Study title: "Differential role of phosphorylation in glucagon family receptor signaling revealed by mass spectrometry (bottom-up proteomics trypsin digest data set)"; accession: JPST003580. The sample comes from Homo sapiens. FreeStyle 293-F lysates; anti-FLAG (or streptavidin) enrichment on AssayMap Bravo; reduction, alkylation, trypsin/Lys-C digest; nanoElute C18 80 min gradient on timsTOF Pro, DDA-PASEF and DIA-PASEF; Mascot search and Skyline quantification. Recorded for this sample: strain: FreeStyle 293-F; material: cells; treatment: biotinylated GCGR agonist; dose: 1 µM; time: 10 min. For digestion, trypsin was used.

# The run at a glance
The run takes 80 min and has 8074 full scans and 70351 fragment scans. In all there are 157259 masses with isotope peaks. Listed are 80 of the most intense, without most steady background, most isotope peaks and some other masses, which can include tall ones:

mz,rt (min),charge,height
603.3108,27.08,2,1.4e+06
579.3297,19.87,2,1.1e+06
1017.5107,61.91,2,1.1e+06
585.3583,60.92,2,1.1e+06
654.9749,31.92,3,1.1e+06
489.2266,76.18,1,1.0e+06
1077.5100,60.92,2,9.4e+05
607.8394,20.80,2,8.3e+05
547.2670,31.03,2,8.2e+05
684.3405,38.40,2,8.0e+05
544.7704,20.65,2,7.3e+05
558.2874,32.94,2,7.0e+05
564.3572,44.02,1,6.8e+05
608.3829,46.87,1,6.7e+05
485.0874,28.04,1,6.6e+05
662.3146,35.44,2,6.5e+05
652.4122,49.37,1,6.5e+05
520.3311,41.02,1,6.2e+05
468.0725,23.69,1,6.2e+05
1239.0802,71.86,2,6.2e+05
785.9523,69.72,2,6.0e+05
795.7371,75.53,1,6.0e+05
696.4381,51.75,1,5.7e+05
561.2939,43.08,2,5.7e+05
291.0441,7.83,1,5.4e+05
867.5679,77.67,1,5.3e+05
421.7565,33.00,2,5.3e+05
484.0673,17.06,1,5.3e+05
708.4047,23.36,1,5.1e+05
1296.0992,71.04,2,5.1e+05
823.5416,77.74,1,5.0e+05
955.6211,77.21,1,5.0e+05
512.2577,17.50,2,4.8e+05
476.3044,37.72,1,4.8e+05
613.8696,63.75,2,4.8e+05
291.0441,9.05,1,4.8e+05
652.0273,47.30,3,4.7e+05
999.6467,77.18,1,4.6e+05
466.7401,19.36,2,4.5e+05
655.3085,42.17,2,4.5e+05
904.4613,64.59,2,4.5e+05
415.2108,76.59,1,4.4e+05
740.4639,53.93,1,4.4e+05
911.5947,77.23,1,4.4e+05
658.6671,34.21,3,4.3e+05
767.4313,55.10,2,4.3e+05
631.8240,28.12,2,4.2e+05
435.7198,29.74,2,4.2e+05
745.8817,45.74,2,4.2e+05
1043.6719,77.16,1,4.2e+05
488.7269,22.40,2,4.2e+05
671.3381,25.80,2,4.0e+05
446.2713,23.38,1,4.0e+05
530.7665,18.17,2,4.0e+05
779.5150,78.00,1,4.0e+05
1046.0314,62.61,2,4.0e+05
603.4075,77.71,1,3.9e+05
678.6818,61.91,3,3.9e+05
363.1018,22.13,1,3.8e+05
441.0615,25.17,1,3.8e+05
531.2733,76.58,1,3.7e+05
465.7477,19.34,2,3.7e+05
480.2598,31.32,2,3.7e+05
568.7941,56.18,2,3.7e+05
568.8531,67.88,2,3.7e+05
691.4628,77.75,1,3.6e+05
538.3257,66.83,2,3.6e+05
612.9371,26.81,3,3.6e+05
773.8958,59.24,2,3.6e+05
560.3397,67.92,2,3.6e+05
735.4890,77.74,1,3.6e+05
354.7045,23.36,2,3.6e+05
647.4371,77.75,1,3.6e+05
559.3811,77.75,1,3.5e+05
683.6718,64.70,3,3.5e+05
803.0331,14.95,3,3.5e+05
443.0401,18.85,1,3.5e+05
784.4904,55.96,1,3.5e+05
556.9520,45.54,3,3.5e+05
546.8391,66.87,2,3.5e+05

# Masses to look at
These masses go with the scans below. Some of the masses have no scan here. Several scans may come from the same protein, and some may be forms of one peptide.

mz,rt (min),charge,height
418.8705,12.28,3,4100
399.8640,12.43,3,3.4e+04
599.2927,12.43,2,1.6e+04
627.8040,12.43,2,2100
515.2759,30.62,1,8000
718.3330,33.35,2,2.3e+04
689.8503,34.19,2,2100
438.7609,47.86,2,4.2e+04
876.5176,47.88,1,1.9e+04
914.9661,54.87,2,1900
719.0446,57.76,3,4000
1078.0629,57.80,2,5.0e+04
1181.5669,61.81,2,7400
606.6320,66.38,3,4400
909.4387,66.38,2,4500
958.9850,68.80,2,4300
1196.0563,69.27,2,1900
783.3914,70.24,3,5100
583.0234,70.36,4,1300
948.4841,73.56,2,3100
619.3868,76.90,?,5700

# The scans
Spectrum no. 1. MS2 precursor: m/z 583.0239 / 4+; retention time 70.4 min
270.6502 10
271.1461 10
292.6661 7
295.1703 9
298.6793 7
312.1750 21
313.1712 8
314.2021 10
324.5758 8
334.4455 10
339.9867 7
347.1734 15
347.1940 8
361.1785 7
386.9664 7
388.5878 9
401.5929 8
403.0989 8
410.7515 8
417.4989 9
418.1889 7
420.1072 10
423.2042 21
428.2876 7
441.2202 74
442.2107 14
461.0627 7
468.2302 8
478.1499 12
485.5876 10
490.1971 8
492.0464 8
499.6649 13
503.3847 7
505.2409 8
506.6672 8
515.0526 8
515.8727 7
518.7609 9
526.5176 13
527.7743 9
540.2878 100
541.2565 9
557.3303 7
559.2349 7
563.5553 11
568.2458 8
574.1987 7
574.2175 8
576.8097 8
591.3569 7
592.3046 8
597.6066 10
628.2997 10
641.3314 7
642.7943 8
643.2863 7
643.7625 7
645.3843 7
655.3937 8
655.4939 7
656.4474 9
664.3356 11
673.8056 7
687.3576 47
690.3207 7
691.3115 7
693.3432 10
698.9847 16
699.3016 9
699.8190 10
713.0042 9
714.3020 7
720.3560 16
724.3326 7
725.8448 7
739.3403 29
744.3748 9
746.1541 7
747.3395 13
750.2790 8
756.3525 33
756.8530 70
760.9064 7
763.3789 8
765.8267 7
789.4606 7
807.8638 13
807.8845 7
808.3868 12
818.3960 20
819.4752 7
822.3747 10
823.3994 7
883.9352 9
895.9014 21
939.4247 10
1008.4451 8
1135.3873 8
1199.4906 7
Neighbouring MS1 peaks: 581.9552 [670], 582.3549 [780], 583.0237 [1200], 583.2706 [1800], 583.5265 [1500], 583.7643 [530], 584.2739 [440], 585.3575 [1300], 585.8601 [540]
Best match: ISLLLDPGSFVESDMFVEHR and a calcium ion in place of two protons (+37.947 Da), position not fixed by the fragments (prob. 40%)
Peak identities: 312.1750: y2 | 441.2202: y3 | 540.2878: y4 | 270.6502: y4(2+) | 687.3576: y5 | 818.3960: y6 | 1008.4451: y17(2+) | 739.3403: y19(3+) | 314.2021: b3 | 693.3432: b6 | 423.2042: y3-H2O

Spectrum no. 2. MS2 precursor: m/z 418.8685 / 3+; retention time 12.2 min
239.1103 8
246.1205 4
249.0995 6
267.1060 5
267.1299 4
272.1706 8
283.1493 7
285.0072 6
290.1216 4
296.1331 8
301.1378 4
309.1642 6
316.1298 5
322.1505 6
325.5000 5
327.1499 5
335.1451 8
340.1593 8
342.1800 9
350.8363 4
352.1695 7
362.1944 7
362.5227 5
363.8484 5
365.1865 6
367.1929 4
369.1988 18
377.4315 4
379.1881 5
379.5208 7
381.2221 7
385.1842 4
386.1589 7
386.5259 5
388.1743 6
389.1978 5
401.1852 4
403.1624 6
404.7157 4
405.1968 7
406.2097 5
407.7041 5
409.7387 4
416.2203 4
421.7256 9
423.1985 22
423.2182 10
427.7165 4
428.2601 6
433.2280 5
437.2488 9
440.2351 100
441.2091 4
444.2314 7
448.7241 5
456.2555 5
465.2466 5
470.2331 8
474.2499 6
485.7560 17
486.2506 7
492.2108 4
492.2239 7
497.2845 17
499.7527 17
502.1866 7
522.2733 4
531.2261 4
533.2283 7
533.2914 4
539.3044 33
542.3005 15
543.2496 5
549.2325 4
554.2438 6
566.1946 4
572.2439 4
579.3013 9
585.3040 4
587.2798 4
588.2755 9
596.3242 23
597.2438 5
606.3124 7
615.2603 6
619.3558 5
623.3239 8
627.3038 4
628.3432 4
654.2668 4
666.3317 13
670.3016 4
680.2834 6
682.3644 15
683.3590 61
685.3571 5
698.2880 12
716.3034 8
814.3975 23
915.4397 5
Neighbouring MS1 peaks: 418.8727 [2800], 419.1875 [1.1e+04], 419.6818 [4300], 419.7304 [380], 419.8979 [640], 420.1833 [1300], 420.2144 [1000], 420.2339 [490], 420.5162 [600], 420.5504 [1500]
Best match: THTTMSGVAH[Carbamidomethyl]R (prob. 75%)
Peak identities: 369.1988: y2 | 440.2351: y3 | 539.3044: y4 | 596.3242: y5 | 683.3590: y6 | 342.1800: y6(2+) | 814.3975: y7 | 407.7041: y7(2+) | 915.4397: y8 | 239.1103: b2 | 340.1593: b3 | 441.2091: b4 | 572.2439: b5 | 716.3034: b7 | 352.1695: y2-NH3 | 522.2733: y4-NH3 | 579.3013: y5-NH3 | 666.3317: y6-NH3 | 499.7527: y9-H2O(2+) | 322.1505: b3-H2O | 423.1985: b4-H2O | 554.2438: b5-H2O | 698.2880: b7-H2O

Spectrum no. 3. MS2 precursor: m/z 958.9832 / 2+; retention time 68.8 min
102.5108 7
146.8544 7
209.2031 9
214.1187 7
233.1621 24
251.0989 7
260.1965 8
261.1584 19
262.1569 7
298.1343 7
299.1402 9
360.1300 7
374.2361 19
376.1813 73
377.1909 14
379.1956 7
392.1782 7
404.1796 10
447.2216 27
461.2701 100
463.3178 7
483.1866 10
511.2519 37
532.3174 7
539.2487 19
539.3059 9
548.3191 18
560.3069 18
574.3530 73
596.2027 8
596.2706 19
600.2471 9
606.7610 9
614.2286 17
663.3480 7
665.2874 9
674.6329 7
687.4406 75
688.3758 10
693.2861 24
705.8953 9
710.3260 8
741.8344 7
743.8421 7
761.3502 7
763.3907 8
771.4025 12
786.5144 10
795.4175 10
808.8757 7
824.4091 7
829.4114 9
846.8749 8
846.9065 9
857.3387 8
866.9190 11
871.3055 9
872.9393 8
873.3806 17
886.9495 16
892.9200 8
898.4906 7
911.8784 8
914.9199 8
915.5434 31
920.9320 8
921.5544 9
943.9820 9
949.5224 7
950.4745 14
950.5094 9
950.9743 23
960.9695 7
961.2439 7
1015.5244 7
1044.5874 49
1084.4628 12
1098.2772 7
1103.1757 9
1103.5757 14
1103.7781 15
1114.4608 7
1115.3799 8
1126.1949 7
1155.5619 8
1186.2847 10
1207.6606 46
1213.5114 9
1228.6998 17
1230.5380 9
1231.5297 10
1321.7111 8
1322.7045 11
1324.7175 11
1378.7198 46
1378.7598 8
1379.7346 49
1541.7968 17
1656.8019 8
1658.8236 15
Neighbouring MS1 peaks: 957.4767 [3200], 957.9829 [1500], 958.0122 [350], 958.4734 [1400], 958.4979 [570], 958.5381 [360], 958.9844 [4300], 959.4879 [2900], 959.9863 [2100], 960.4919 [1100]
Best match: FIDYGNYEEVLLSNIK (prob. 99%)
Peak identities: 260.1965: y2 | 374.2361: y3 | 461.2701: y4 | 574.3530: y5 | 687.4406: y6 | 786.5144: y7 | 915.5434: y8 | 1044.5874: y9 | 1207.6606: y10 | 1321.7111: y11 | 1378.7198: y12 | 1541.7968: y13 | 771.4025: y13(2+) | 1656.8019: y14 | 261.1584: b2 | 376.1813: b3 | 539.2487: b4 | 596.2706: b5 | 710.3260: b6 | 873.3806: b7 | 1230.5380: b10 | 693.2861: b6-NH3 | 1213.5114: b10-NH3 | 233.1621: a2 | 511.2519: a4 | 950.4745: precursor-NH3(2+) | 392.1782: IDY internal | 950.9743: precursor-NH3(2+) isotope | 1322.7045: y11 isotope | 1379.7346: y12 isotope

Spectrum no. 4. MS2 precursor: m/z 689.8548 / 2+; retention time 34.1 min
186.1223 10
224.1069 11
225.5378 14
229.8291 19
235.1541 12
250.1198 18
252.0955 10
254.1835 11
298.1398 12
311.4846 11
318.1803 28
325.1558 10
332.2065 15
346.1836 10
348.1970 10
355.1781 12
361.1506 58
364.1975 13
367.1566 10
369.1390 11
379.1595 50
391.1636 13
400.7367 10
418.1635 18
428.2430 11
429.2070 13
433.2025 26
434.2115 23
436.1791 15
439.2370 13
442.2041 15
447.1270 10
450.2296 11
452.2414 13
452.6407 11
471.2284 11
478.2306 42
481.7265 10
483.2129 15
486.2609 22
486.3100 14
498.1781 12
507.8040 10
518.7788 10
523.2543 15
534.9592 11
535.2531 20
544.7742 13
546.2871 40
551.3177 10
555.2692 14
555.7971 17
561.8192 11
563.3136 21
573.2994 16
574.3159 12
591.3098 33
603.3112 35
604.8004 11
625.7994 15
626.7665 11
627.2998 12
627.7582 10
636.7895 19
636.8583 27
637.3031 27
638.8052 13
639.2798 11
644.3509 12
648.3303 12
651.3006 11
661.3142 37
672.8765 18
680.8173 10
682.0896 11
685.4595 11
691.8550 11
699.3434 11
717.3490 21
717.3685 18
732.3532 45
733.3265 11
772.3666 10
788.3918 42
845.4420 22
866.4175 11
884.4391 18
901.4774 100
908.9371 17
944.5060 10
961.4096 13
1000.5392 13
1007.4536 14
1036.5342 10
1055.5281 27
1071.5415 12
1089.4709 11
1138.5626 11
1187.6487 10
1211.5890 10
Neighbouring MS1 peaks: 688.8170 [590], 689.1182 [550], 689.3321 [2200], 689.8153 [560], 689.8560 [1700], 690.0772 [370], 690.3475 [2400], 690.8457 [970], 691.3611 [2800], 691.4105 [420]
Best match: YSQVLANGLDNK[Carbamidomethyl] (prob. 55%); else YSQVLANGLD[Carbamidomethyl]NK (prob. 15%)
Peak identities, assuming the first: 318.1803: y2 | 433.2025: y3 | 546.2871: y4 | 603.3112: y5 | 717.3490: y6 | 788.3918: y7 | 901.4774: y8 | 1000.5392: y9 | 379.1595: b3 | 478.2306: b4 | 591.3098: b5 | 186.1223: y1-H2O | 699.3434: y6-H2O | 884.4391: y8-NH3 | 555.7971: y10-H2O(2+) | 361.1506: b3-H2O | 573.2994: b5-H2O | 644.3509: b6-H2O | 563.3136: a5

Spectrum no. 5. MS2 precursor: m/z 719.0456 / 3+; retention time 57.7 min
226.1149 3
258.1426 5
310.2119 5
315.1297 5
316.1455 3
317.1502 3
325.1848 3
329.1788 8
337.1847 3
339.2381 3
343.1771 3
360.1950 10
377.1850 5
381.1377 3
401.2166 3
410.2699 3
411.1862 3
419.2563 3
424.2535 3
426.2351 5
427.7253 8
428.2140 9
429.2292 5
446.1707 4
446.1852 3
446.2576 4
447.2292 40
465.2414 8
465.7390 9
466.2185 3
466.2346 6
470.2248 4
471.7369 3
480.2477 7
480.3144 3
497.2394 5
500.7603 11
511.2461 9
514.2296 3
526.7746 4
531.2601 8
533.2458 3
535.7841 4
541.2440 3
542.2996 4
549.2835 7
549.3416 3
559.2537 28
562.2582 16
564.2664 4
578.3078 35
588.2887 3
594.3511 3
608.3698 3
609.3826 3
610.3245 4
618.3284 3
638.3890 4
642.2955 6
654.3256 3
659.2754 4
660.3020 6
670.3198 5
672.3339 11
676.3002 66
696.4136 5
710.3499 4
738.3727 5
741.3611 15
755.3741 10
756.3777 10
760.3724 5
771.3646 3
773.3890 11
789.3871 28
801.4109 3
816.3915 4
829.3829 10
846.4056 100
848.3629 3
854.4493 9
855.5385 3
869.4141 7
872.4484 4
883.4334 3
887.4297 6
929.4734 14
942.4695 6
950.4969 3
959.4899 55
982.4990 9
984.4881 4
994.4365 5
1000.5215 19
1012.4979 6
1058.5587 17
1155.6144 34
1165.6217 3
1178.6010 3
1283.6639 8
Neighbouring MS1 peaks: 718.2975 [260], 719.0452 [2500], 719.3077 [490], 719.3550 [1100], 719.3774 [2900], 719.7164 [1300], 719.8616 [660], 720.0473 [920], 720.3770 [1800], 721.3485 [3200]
Best match: IMDQAITVGAPVIGLNDSGGAR (prob. 99%)
Peak identities: 360.1950: y4 | 447.2292: y5 | 562.2582: y6 | 676.3002: y7 | 789.3871: y8 | 846.4056: y9 | 959.4899: y10 | 480.2477: y10(2+) | 1058.5587: y11 | 1155.6144: y12 | 578.3078: y12(2+) | 1283.6639: y14 | 559.2537: b5 | 672.3339: b6 | 773.3890: b7 | 872.4484: b8 | 929.4734: b9 | 1000.5215: b10 | 343.1771: y4-NH3 | 659.2754: y7-NH3 | 771.3646: y8-H2O | 829.3829: y9-NH3 | 942.4695: y10-NH3 | 471.7369: y10-NH3(2+) | 541.2440: b5-H2O | 654.3256: b6-H2O | 755.3741: b7-H2O | 854.4493: b8-H2O | 982.4990: b10-H2O | 531.2601: a5 | 258.1426: TVG internal | 310.2119: PVI internal | 315.1297: DQA internal | 325.1848: VGAP internal | 329.1788: TVGA internal | 428.2140: DQAI internal | 446.1707: MDQA internal | 480.3144: PVIGL internal

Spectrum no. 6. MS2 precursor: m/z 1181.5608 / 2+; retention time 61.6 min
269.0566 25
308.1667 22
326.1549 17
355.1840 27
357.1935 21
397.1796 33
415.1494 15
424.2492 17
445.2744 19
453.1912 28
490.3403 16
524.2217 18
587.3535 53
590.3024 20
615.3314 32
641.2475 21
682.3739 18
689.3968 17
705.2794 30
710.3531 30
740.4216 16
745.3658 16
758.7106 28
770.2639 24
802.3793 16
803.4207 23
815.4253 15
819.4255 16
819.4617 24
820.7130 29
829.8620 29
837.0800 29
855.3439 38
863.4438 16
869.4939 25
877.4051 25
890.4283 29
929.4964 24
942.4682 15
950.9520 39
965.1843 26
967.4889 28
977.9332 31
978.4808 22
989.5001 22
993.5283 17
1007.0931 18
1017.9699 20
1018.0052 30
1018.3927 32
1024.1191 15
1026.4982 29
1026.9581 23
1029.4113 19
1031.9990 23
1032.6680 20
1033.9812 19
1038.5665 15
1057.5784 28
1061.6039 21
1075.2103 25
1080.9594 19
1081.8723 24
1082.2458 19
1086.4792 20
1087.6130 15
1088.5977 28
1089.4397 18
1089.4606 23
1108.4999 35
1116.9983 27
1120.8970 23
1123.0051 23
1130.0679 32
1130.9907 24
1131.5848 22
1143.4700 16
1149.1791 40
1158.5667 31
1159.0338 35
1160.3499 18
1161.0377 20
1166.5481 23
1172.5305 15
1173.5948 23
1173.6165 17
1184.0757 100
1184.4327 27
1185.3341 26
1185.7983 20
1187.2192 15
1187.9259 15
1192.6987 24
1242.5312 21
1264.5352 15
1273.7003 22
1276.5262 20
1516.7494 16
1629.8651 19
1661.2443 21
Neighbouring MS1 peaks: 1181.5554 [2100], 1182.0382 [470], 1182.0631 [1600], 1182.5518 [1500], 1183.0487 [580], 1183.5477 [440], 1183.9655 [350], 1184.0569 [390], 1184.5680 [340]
Best match: [Carbamidomethyl]-HLC[Carbamidomethyl]GDTNYAWPTAEIAVMGAK (prob. 20%); else H[Carbamidomethyl]LC[Carbamidomethyl]GDTNYAWPTAEIAVMGAK (prob. 5%)
Peak identities, assuming the first: 689.3968: y7 | 308.1667: b2 | 855.3439: b7 | 1018.3927: b8 | 1089.4397: b9 | 1108.4999: b20(2+) | 745.3658: y14-H2O(2+) | 1172.5305: precursor-H2O(2+)

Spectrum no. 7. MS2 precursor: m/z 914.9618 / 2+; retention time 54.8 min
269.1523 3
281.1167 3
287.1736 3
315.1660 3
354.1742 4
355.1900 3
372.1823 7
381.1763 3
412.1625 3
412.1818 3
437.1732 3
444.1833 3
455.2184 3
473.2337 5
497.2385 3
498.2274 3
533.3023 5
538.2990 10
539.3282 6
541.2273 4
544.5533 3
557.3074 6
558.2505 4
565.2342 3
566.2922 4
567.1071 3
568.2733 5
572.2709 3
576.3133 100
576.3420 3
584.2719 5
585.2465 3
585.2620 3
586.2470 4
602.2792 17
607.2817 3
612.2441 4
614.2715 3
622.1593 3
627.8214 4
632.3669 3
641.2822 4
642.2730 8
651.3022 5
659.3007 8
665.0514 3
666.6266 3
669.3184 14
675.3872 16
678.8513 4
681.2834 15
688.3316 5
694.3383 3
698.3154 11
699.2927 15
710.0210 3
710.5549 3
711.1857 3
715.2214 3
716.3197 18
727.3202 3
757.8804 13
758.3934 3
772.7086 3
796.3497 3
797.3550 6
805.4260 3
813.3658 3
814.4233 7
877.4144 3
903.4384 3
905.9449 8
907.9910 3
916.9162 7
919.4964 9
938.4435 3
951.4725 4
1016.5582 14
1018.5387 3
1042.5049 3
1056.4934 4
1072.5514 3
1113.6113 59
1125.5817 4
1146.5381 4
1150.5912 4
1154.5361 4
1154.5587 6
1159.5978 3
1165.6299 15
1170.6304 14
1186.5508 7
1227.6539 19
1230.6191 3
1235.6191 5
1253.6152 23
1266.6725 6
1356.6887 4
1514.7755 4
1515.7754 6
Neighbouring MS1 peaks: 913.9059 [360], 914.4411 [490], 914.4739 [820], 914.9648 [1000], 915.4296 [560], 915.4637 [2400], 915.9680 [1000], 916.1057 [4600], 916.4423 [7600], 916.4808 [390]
Best match: SNIGTEGGPPPFVPFGQK (prob. 99%)
Peak identities: 576.3133: y5 | 675.3872: y6 | 919.4964: y8 | 1016.5582: y9 | 1113.6113: y10 | 557.3074: y10(2+) | 1170.6304: y11 | 1227.6539: y12 | 1356.6887: y13 | 678.8513: y13(2+) | 1514.7755: y15 | 757.8804: y15(2+) | 814.4233: y16(2+) | 315.1660: b3 | 372.1823: b4 | 473.2337: b5 | 602.2792: b6 | 659.3007: b7 | 716.3197: b8 | 813.3658: b9 | 1154.5587: b12 | 1253.6152: b13 | 805.4260: y7-NH3 | 354.1742: b4-H2O | 455.2184: b5-H2O | 584.2719: b6-H2O | 585.2465: b6-NH3 | 641.2822: b7-H2O | 642.2730: b7-NH3 | 698.3154: b8-H2O | 699.2927: b8-NH3 | 796.3497: b9-NH3 | 1235.6191: b13-H2O | 287.1736: a3 | 905.9449: precursor-H2O(2+) | 538.2990: PPPFV internal | 1515.7754: y15 isotope

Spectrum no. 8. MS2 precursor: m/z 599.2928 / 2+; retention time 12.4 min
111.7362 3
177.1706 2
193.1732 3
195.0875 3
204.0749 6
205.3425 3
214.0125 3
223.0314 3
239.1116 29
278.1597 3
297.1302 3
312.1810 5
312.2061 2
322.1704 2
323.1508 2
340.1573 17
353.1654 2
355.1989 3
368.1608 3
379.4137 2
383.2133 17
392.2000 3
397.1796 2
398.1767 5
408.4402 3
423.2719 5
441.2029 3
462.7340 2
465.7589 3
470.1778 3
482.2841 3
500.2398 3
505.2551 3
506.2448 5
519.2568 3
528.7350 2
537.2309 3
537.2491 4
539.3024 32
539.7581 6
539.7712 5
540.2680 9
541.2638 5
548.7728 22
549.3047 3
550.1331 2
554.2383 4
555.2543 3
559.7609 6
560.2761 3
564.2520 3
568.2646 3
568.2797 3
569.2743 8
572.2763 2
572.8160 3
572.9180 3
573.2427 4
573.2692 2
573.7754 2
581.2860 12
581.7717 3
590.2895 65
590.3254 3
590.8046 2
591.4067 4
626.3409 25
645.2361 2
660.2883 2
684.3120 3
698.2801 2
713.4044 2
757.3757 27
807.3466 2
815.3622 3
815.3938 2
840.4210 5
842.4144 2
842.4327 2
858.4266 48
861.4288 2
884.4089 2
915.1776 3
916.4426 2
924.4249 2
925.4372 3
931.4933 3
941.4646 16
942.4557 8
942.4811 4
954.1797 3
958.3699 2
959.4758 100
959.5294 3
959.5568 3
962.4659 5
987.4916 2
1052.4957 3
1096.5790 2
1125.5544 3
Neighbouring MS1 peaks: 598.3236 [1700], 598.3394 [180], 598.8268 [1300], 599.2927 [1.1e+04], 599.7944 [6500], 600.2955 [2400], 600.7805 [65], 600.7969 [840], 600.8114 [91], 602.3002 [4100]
Best match: THTTMSGVAHR (prob. 99%)
Peak identities: 312.1810: y2 | 383.2133: y3 | 482.2841: y4 | 539.3024: y5 | 626.3409: y6 | 757.3757: y7 | 858.4266: y8 | 959.4758: y9 | 548.7728: y10(2+) | 239.1116: b2 | 340.1573: b3 | 441.2029: b4 | 815.3622: b8 | 840.4210: y8-H2O | 941.4646: y9-H2O | 942.4557: y9-NH3 | 539.7581: y10-H2O(2+) | 554.2383: b5-H2O | 698.2801: b7-H2O | 590.2895: precursor-H2O(2+)

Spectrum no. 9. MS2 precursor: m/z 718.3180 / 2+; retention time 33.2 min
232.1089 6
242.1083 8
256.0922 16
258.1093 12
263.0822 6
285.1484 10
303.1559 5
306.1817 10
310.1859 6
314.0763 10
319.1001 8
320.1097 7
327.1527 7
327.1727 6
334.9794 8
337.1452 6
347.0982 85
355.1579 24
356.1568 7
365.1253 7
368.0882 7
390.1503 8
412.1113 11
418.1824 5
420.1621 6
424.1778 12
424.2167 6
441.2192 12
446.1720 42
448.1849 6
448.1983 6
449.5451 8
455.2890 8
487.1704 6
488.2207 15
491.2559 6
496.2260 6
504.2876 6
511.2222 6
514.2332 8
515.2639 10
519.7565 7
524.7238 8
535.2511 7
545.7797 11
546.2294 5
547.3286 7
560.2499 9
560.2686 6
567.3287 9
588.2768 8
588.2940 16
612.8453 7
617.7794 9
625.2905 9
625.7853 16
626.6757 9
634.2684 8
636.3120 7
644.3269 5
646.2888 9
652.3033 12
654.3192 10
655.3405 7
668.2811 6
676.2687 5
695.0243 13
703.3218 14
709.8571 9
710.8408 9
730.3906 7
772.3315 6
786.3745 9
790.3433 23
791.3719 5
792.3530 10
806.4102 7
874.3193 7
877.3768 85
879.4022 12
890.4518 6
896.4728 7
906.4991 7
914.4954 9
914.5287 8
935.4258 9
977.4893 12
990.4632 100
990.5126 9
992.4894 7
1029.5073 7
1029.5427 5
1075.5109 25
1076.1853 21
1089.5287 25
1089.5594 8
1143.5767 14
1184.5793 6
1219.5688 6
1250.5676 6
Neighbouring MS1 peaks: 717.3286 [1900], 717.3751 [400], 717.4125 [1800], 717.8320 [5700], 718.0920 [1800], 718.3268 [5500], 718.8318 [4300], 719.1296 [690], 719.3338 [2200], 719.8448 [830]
Best match: DAC[Carbamidomethyl]VISSDFHER (prob. 99%)
Peak identities: 441.2192: y3 | 588.2940: y4 | 703.3218: y5 | 790.3433: y6 | 877.3768: y7 | 990.4632: y8 | 1089.5287: y9 | 625.2905: y10(2+) | 347.0982: b3 | 446.1720: b4 | 646.2888: b6 | 772.3315: y6-H2O | 652.3033: y11-NH3(2+)

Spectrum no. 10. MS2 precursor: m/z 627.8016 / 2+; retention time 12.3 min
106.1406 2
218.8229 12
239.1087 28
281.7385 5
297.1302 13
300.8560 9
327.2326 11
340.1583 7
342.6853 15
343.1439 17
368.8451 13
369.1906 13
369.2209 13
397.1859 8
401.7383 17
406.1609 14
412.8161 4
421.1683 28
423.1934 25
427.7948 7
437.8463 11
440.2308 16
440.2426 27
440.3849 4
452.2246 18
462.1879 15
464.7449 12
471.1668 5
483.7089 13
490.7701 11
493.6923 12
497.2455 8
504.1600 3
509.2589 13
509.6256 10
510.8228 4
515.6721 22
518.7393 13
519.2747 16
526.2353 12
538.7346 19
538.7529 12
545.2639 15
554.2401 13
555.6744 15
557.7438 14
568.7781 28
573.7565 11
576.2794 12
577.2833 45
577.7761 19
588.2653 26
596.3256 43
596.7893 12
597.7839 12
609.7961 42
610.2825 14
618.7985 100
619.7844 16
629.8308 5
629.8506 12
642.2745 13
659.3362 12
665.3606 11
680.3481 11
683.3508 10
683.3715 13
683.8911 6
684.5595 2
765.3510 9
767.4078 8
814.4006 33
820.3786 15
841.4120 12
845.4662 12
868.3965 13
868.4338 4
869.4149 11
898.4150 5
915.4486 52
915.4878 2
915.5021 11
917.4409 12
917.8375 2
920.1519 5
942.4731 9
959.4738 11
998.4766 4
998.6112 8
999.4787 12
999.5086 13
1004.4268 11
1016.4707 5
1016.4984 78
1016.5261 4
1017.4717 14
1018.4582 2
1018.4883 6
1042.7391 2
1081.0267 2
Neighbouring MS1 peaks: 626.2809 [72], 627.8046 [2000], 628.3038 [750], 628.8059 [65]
Compared with scan 8, this peptide measures about 57.02 Da heavier. Recurring here: scan 8's b3. Shifted by that mass: that scan's y3 to 440.2308, y5 to 596.3256, y6 to 683.3508, y7 to 814.4006, y8 to 915.4486.
Best match: THTTMSGVAH[Carbamidomethyl]R (prob. 70%)
Peak identities: 440.2308: y3 | 596.3256: y5 | 683.3508: y6 | 814.4006: y7 | 915.4486: y8 | 1016.4984: y9 | 577.2833: y10(2+) | 340.1583: b3 | 665.3606: y6-H2O | 898.4150: y8-NH3 | 998.4766: y9-H2O | 999.4787: y9-NH3 | 568.7781: y10-NH3(2+) | 423.1934: b4-H2O | 554.2401: b5-H2O | 868.3965: b9-H2O | 618.7985: precursor-H2O(2+)

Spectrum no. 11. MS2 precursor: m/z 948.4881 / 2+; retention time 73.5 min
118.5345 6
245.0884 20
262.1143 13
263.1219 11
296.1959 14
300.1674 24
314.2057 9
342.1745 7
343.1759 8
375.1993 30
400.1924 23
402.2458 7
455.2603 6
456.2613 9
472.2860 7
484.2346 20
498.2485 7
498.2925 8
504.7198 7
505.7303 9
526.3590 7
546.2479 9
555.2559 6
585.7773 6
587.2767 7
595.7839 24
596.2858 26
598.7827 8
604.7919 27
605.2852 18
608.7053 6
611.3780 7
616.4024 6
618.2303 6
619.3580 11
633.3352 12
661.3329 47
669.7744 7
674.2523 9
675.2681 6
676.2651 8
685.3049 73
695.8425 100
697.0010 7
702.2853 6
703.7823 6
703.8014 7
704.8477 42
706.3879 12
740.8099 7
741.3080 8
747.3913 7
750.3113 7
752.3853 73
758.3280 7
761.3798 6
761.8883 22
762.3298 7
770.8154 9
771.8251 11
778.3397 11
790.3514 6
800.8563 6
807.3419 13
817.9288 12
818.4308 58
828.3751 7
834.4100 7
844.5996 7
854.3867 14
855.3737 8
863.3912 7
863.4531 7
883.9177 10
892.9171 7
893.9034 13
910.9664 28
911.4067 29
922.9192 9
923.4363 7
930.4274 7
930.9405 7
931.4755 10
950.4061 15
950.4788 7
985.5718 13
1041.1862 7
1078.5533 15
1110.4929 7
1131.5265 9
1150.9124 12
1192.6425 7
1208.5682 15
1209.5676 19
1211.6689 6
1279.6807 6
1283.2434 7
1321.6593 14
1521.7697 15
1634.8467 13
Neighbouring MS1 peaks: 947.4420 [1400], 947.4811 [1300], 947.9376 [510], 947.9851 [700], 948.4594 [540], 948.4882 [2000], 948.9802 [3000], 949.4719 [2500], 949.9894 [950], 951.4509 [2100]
Best match: RGADPGMPEPTVLSLLWG (prob. 99%)
Peak identities: 262.1143: y2 | 375.1993: y3 | 985.5718: y9 | 1211.6689: y11 | 400.1924: b4 | 685.3049: b7 | 911.4067: b9 | 555.2559: b11(2+) | 1208.5682: b12 | 604.7919: b12(2+) | 1321.6593: b13 | 661.3329: b13(2+) | 704.8477: b14(2+) | 1521.7697: b15 | 761.3798: b15(2+) | 1634.8467: b16 | 817.9288: b16(2+) | 910.9664: b17(2+) | 546.2479: b11-H2O(2+) | 595.7839: b12-H2O(2+) | 596.2858: b12-NH3(2+) | 695.8425: b14-H2O(2+) | 752.3853: b15-H2O(2+) | 296.1959: TVL-H2O internal | 300.1674: LW internal | 314.2057: TVL internal | 498.2925: PTVLS internal | 611.3780: PTVLSL internal | 1209.5676: b12 isotope
Probably co-isolated: NVQIC[Carbamidomethyl]SIFDIATELNR, 2+, precursor 946.98. Ions: 342.1745: b3 | 402.2458: y3 | 455.2603: b4 | 931.4755: y8 | 1078.5533: y9

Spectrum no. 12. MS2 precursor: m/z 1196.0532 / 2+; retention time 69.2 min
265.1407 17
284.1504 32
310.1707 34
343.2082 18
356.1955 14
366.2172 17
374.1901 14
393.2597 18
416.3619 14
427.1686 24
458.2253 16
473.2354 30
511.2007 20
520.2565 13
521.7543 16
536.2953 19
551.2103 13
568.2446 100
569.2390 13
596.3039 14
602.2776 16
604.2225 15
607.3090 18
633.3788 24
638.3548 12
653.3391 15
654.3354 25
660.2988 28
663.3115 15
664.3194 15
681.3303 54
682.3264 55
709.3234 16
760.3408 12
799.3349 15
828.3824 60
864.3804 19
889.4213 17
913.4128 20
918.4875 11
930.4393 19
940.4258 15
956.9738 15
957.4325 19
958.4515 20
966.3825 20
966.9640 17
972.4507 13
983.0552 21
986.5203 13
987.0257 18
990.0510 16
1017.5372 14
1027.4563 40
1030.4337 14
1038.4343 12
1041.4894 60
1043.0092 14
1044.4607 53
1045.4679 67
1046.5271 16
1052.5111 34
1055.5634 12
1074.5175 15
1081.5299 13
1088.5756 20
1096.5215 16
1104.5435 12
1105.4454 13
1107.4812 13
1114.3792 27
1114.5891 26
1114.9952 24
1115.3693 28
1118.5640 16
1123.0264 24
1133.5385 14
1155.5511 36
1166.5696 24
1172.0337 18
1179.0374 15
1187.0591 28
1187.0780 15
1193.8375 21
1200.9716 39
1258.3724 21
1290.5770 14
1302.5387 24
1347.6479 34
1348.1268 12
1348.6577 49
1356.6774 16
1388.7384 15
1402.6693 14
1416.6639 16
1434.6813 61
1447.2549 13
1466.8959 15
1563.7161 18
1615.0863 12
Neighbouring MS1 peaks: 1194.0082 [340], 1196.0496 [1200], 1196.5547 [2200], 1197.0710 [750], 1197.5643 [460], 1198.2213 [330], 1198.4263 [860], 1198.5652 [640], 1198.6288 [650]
Best match: FYQEIFESPFLTETGEYYK (prob. 99%)
Peak identities: 310.1707: y2 | 473.2354: y3 | 602.2776: y4 | 760.3408: y6 | 1347.6479: y11 | 1434.6813: y12 | 1563.7161: y13 | 568.2446: b4 | 681.3303: b5 | 828.3824: b6 | 957.4325: b7 | 1044.4607: b8 | 1416.6639: y12-H2O | 709.3234: y12-NH3(2+) | 551.2103: b4-NH3 | 663.3115: b5-H2O | 940.4258: b7-NH3 | 1027.4563: b8-NH3 | 1187.0591: precursor-H2O(2+) | 1045.4679: b8 isotope | 1348.6577: y11 isotope

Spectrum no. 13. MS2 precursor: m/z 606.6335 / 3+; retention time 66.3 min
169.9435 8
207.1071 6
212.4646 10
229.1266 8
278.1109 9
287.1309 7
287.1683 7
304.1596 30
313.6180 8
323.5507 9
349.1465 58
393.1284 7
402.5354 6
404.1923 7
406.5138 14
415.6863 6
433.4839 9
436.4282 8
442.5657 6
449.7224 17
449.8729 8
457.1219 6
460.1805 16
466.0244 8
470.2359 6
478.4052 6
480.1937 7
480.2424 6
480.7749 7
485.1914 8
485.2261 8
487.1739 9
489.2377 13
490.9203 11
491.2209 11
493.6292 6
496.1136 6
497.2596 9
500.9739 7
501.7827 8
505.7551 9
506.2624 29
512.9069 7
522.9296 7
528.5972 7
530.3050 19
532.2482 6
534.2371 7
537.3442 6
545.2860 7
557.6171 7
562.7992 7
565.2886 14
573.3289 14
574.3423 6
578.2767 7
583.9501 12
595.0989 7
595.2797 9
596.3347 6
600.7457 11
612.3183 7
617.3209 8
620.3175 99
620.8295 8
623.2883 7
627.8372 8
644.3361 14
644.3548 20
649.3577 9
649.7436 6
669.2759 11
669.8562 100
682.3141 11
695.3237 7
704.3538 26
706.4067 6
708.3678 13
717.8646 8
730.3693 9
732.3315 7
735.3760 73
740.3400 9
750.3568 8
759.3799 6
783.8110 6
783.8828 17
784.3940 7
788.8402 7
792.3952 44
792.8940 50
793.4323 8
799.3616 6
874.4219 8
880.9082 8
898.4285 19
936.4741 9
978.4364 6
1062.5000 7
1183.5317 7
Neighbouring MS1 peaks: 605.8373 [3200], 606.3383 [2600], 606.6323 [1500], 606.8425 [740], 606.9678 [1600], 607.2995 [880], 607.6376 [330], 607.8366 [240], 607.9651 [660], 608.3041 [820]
Best match: AYNMVDIIH[Carbamidomethyl]SVVDER (prob. 90%)
Peak identities: 304.1596: y2 | 617.3209: y5 | 704.3538: y6 | 898.4285: y7 | 449.7224: y7(2+) | 506.2624: y8(2+) | 562.7992: y9(2+) | 620.3175: y10(2+) | 669.8562: y11(2+) | 735.3760: y12(2+) | 792.3952: y13(2+) | 528.5972: y13(3+) | 349.1465: b3 | 480.1937: b4 | 287.1309: y2-NH3 | 497.2596: y8-H2O(2+) | 783.8828: y13-NH3(2+) | 278.1109: YN internal | 460.1805: NMVD internal | 792.8940: y13(2+) isotope

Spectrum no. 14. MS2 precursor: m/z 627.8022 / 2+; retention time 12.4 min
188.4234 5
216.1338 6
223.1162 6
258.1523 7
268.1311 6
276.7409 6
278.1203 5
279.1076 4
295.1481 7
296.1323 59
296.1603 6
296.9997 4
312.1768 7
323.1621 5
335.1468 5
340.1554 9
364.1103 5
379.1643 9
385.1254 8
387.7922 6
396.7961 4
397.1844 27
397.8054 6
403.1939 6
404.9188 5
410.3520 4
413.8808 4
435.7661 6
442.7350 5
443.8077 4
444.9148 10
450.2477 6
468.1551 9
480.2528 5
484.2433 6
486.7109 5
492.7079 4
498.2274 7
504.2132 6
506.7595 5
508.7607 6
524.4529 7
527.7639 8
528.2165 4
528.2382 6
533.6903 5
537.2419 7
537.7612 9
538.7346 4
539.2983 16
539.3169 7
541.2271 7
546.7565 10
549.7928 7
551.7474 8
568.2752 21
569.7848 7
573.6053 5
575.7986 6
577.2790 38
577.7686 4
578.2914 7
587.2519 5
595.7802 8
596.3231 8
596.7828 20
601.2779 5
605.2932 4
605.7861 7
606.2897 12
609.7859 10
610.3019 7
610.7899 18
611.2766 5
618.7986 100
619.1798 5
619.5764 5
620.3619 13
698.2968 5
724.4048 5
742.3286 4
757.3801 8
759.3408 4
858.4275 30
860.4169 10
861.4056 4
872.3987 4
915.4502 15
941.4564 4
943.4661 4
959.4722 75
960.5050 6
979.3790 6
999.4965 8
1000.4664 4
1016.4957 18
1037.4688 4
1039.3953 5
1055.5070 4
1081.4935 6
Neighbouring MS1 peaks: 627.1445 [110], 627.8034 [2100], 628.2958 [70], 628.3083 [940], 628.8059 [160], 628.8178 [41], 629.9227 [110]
Against scan 8, the neutral mass is about 57.02 Da heavier. Recurring here: scan 8's y2, y5, y7, y8 and y9. Moved by the same mass, divided by the ion's charge: that scan's b2 to 296.1323, b3 to 397.1844, b4 to 498.2274, b8 to 872.3987, y10(2+) to 577.2790.
Best match: TH[Carbamidomethyl]TTMSGVAHR (prob. 75%)
Peak identities: 312.1768: y2 | 539.2983: y5 | 757.3801: y7 | 858.4275: y8 | 959.4722: y9 | 577.2790: y10(2+) | 296.1323: b2 | 397.1844: b3 | 498.2274: b4 | 872.3987: b8 | 295.1481: y2-NH3 | 941.4564: y9-H2O | 568.2752: y10-H2O(2+) | 278.1203: b2-H2O | 698.2968: b6-H2O | 618.7986: precursor-H2O(2+)

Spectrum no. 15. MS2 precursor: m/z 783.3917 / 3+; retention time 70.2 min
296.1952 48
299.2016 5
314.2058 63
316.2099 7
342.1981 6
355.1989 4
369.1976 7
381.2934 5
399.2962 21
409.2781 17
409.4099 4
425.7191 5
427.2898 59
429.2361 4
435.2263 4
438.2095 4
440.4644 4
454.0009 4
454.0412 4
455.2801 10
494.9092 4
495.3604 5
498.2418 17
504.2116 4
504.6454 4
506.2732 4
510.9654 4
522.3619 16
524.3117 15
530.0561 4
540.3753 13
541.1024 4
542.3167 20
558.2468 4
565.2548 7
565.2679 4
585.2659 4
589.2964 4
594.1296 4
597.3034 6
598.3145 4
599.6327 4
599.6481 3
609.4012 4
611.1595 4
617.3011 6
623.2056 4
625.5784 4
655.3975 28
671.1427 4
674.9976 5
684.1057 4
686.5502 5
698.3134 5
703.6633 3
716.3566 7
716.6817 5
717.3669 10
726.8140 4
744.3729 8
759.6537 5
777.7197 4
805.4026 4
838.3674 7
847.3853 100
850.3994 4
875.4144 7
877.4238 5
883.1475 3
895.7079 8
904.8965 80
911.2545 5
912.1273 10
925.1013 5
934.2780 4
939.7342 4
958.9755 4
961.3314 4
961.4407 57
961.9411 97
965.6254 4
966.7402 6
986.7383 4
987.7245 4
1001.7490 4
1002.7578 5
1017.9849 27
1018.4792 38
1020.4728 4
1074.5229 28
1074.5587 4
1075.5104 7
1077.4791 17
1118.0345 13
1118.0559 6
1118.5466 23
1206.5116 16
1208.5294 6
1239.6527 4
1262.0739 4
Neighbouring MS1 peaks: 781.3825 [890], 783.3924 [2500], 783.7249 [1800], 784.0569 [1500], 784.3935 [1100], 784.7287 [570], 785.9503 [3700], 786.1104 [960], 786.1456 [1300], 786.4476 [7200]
Best match: ISLLLDPGSFVESDMFVEH[Carbamidomethyl]R (prob. 70%)
Peak identities: 369.1976: y2 | 498.2418: y3 | 597.3034: y4 | 744.3729: y5 | 875.4144: y6 | 438.2095: y6(2+) | 1077.4791: y8 | 1206.5116: y9 | 847.3853: y14(2+) | 904.8965: y15(2+) | 961.4407: y16(2+) | 1017.9849: y17(2+) | 1074.5229: y18(2+) | 716.6817: y18(3+) | 1118.0345: y19(2+) | 314.2058: b3 | 427.2898: b4 | 540.3753: b5 | 655.3975: b6 | 838.3674: y14-H2O(2+) | 296.1952: b3-H2O | 409.2781: b4-H2O | 522.3619: b5-H2O | 399.2962: a4 | 777.7197: precursor-NH3(3+) | 342.1981: LLD internal | 961.9411: y16(2+) isotope | 1018.4792: y17(2+) isotope

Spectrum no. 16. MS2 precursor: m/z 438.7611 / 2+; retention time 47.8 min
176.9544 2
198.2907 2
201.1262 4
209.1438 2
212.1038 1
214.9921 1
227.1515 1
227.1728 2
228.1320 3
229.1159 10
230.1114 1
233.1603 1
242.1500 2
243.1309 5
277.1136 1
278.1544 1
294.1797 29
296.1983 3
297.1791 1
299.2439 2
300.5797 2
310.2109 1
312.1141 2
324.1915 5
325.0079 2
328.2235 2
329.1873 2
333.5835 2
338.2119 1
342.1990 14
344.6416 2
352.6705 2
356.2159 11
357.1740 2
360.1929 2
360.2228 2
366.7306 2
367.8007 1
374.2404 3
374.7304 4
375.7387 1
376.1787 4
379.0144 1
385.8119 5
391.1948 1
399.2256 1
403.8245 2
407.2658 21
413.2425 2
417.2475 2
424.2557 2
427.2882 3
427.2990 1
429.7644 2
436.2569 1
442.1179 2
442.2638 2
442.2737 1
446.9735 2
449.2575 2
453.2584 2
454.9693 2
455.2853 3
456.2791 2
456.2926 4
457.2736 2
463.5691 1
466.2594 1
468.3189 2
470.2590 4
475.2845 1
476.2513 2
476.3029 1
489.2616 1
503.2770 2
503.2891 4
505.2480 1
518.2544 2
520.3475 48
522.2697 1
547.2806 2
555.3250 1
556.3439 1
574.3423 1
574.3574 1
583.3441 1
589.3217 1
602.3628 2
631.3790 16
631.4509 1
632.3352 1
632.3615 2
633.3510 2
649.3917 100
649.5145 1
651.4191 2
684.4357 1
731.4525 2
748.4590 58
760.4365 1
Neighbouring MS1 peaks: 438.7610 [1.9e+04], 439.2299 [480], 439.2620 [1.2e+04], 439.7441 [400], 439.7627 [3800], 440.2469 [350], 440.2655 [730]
Best match: GAVEIIFK (prob. 98%)
Peak identities: 294.1797: y2 | 407.2658: y3 | 520.3475: y4 | 649.3917: y5 | 748.4590: y6 | 374.7304: y6(2+) | 228.1320: b3 | 357.1740: b4 | 470.2590: b5 | 583.3441: b6 | 631.3790: y5-H2O | 632.3615: y5-NH3 | 442.2638: a5 | 429.7644: precursor-H2O(2+) | 227.1728: II internal | 229.1159: VE internal | 243.1309: EI internal | 324.1915: VEI-H2O internal | 342.1990: VEI internal | 356.2159: EII internal | 374.2404: IIF internal | 455.2853: VEII internal

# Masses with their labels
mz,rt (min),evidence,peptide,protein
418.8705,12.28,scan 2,THTTMSGVAH[Carbamidomethyl]R (uncertain),"PCCB, if the peptide is right"
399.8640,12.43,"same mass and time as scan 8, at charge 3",THTTMSGVAHR,PCCB
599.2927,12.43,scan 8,THTTMSGVAHR,PCCB
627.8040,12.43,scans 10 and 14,TH[Carbamidomethyl]TTMSGVAHR (uncertain),"PCCB, if the peptide is right"
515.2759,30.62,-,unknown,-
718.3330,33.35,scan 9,DAC[Carbamidomethyl]VISSDFHER,TM9SF2
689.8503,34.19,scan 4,YSQVLANGLDNK[Carbamidomethyl] (uncertain),"RPS18, if the peptide is right"
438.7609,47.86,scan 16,GAVEIIFK,PCCB
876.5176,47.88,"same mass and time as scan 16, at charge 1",GAVEIIFK,PCCB
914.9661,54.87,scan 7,SNIGTEGGPPPFVPFGQK,TDRD3 (or a close relative)
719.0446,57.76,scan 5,IMDQAITVGAPVIGLNDSGGAR,PCCB
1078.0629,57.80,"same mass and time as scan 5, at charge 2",IMDQAITVGAPVIGLNDSGGAR,PCCB
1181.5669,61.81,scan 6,[Carbamidomethyl]-HLC[Carbamidomethyl]GDTNYAWPTAEIAVMGAK (only a guess),"PCCB, if the peptide is right"
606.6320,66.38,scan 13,AYNMVDIIH[Carbamidomethyl]SVVDER,PCCB
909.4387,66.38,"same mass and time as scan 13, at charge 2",AYNMVDIIH[Carbamidomethyl]SVVDER,PCCB
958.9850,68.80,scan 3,FIDYGNYEEVLLSNIK,TDRD3 (or a close relative)
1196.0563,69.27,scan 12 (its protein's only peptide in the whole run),FYQEIFESPFLTETGEYYK,CUL2 (rests on one peptide)
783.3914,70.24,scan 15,ISLLLDPGSFVESDMFVEH[Carbamidomethyl]R (uncertain),"PCCB, if the peptide is right"
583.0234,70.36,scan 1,"ISLLLDPGSFVESDMFVEHR, carrying a calcium ion in place of two protons (+37.947 Da) at an undetermined site (only a guess)","PCCB, if the peptide is right"
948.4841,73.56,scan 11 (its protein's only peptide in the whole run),RGADPGMPEPTVLSLLWG,TOMM7 (rests on one peptide)
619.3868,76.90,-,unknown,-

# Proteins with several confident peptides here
- Scans 3 and 7: 2 peptides of Isoform 3 of Tudor domain-containing protein 3 (TDRD3, Q9H7E2-3). These scans cover residues 173-190 and 684-699 of its 744 residues. Each could also come from a close relative.
- Scans 5, 8, 13 and 16: 4 peptides of Propionyl-CoA carboxylase beta chain, mitochondrial (PCCB, P05166). These scans cover residues 144-165, 249-259, 313-327 and 467-474 of its 539 residues. Scans 1, 2, 6, 10, 14 and 15 may belong here too.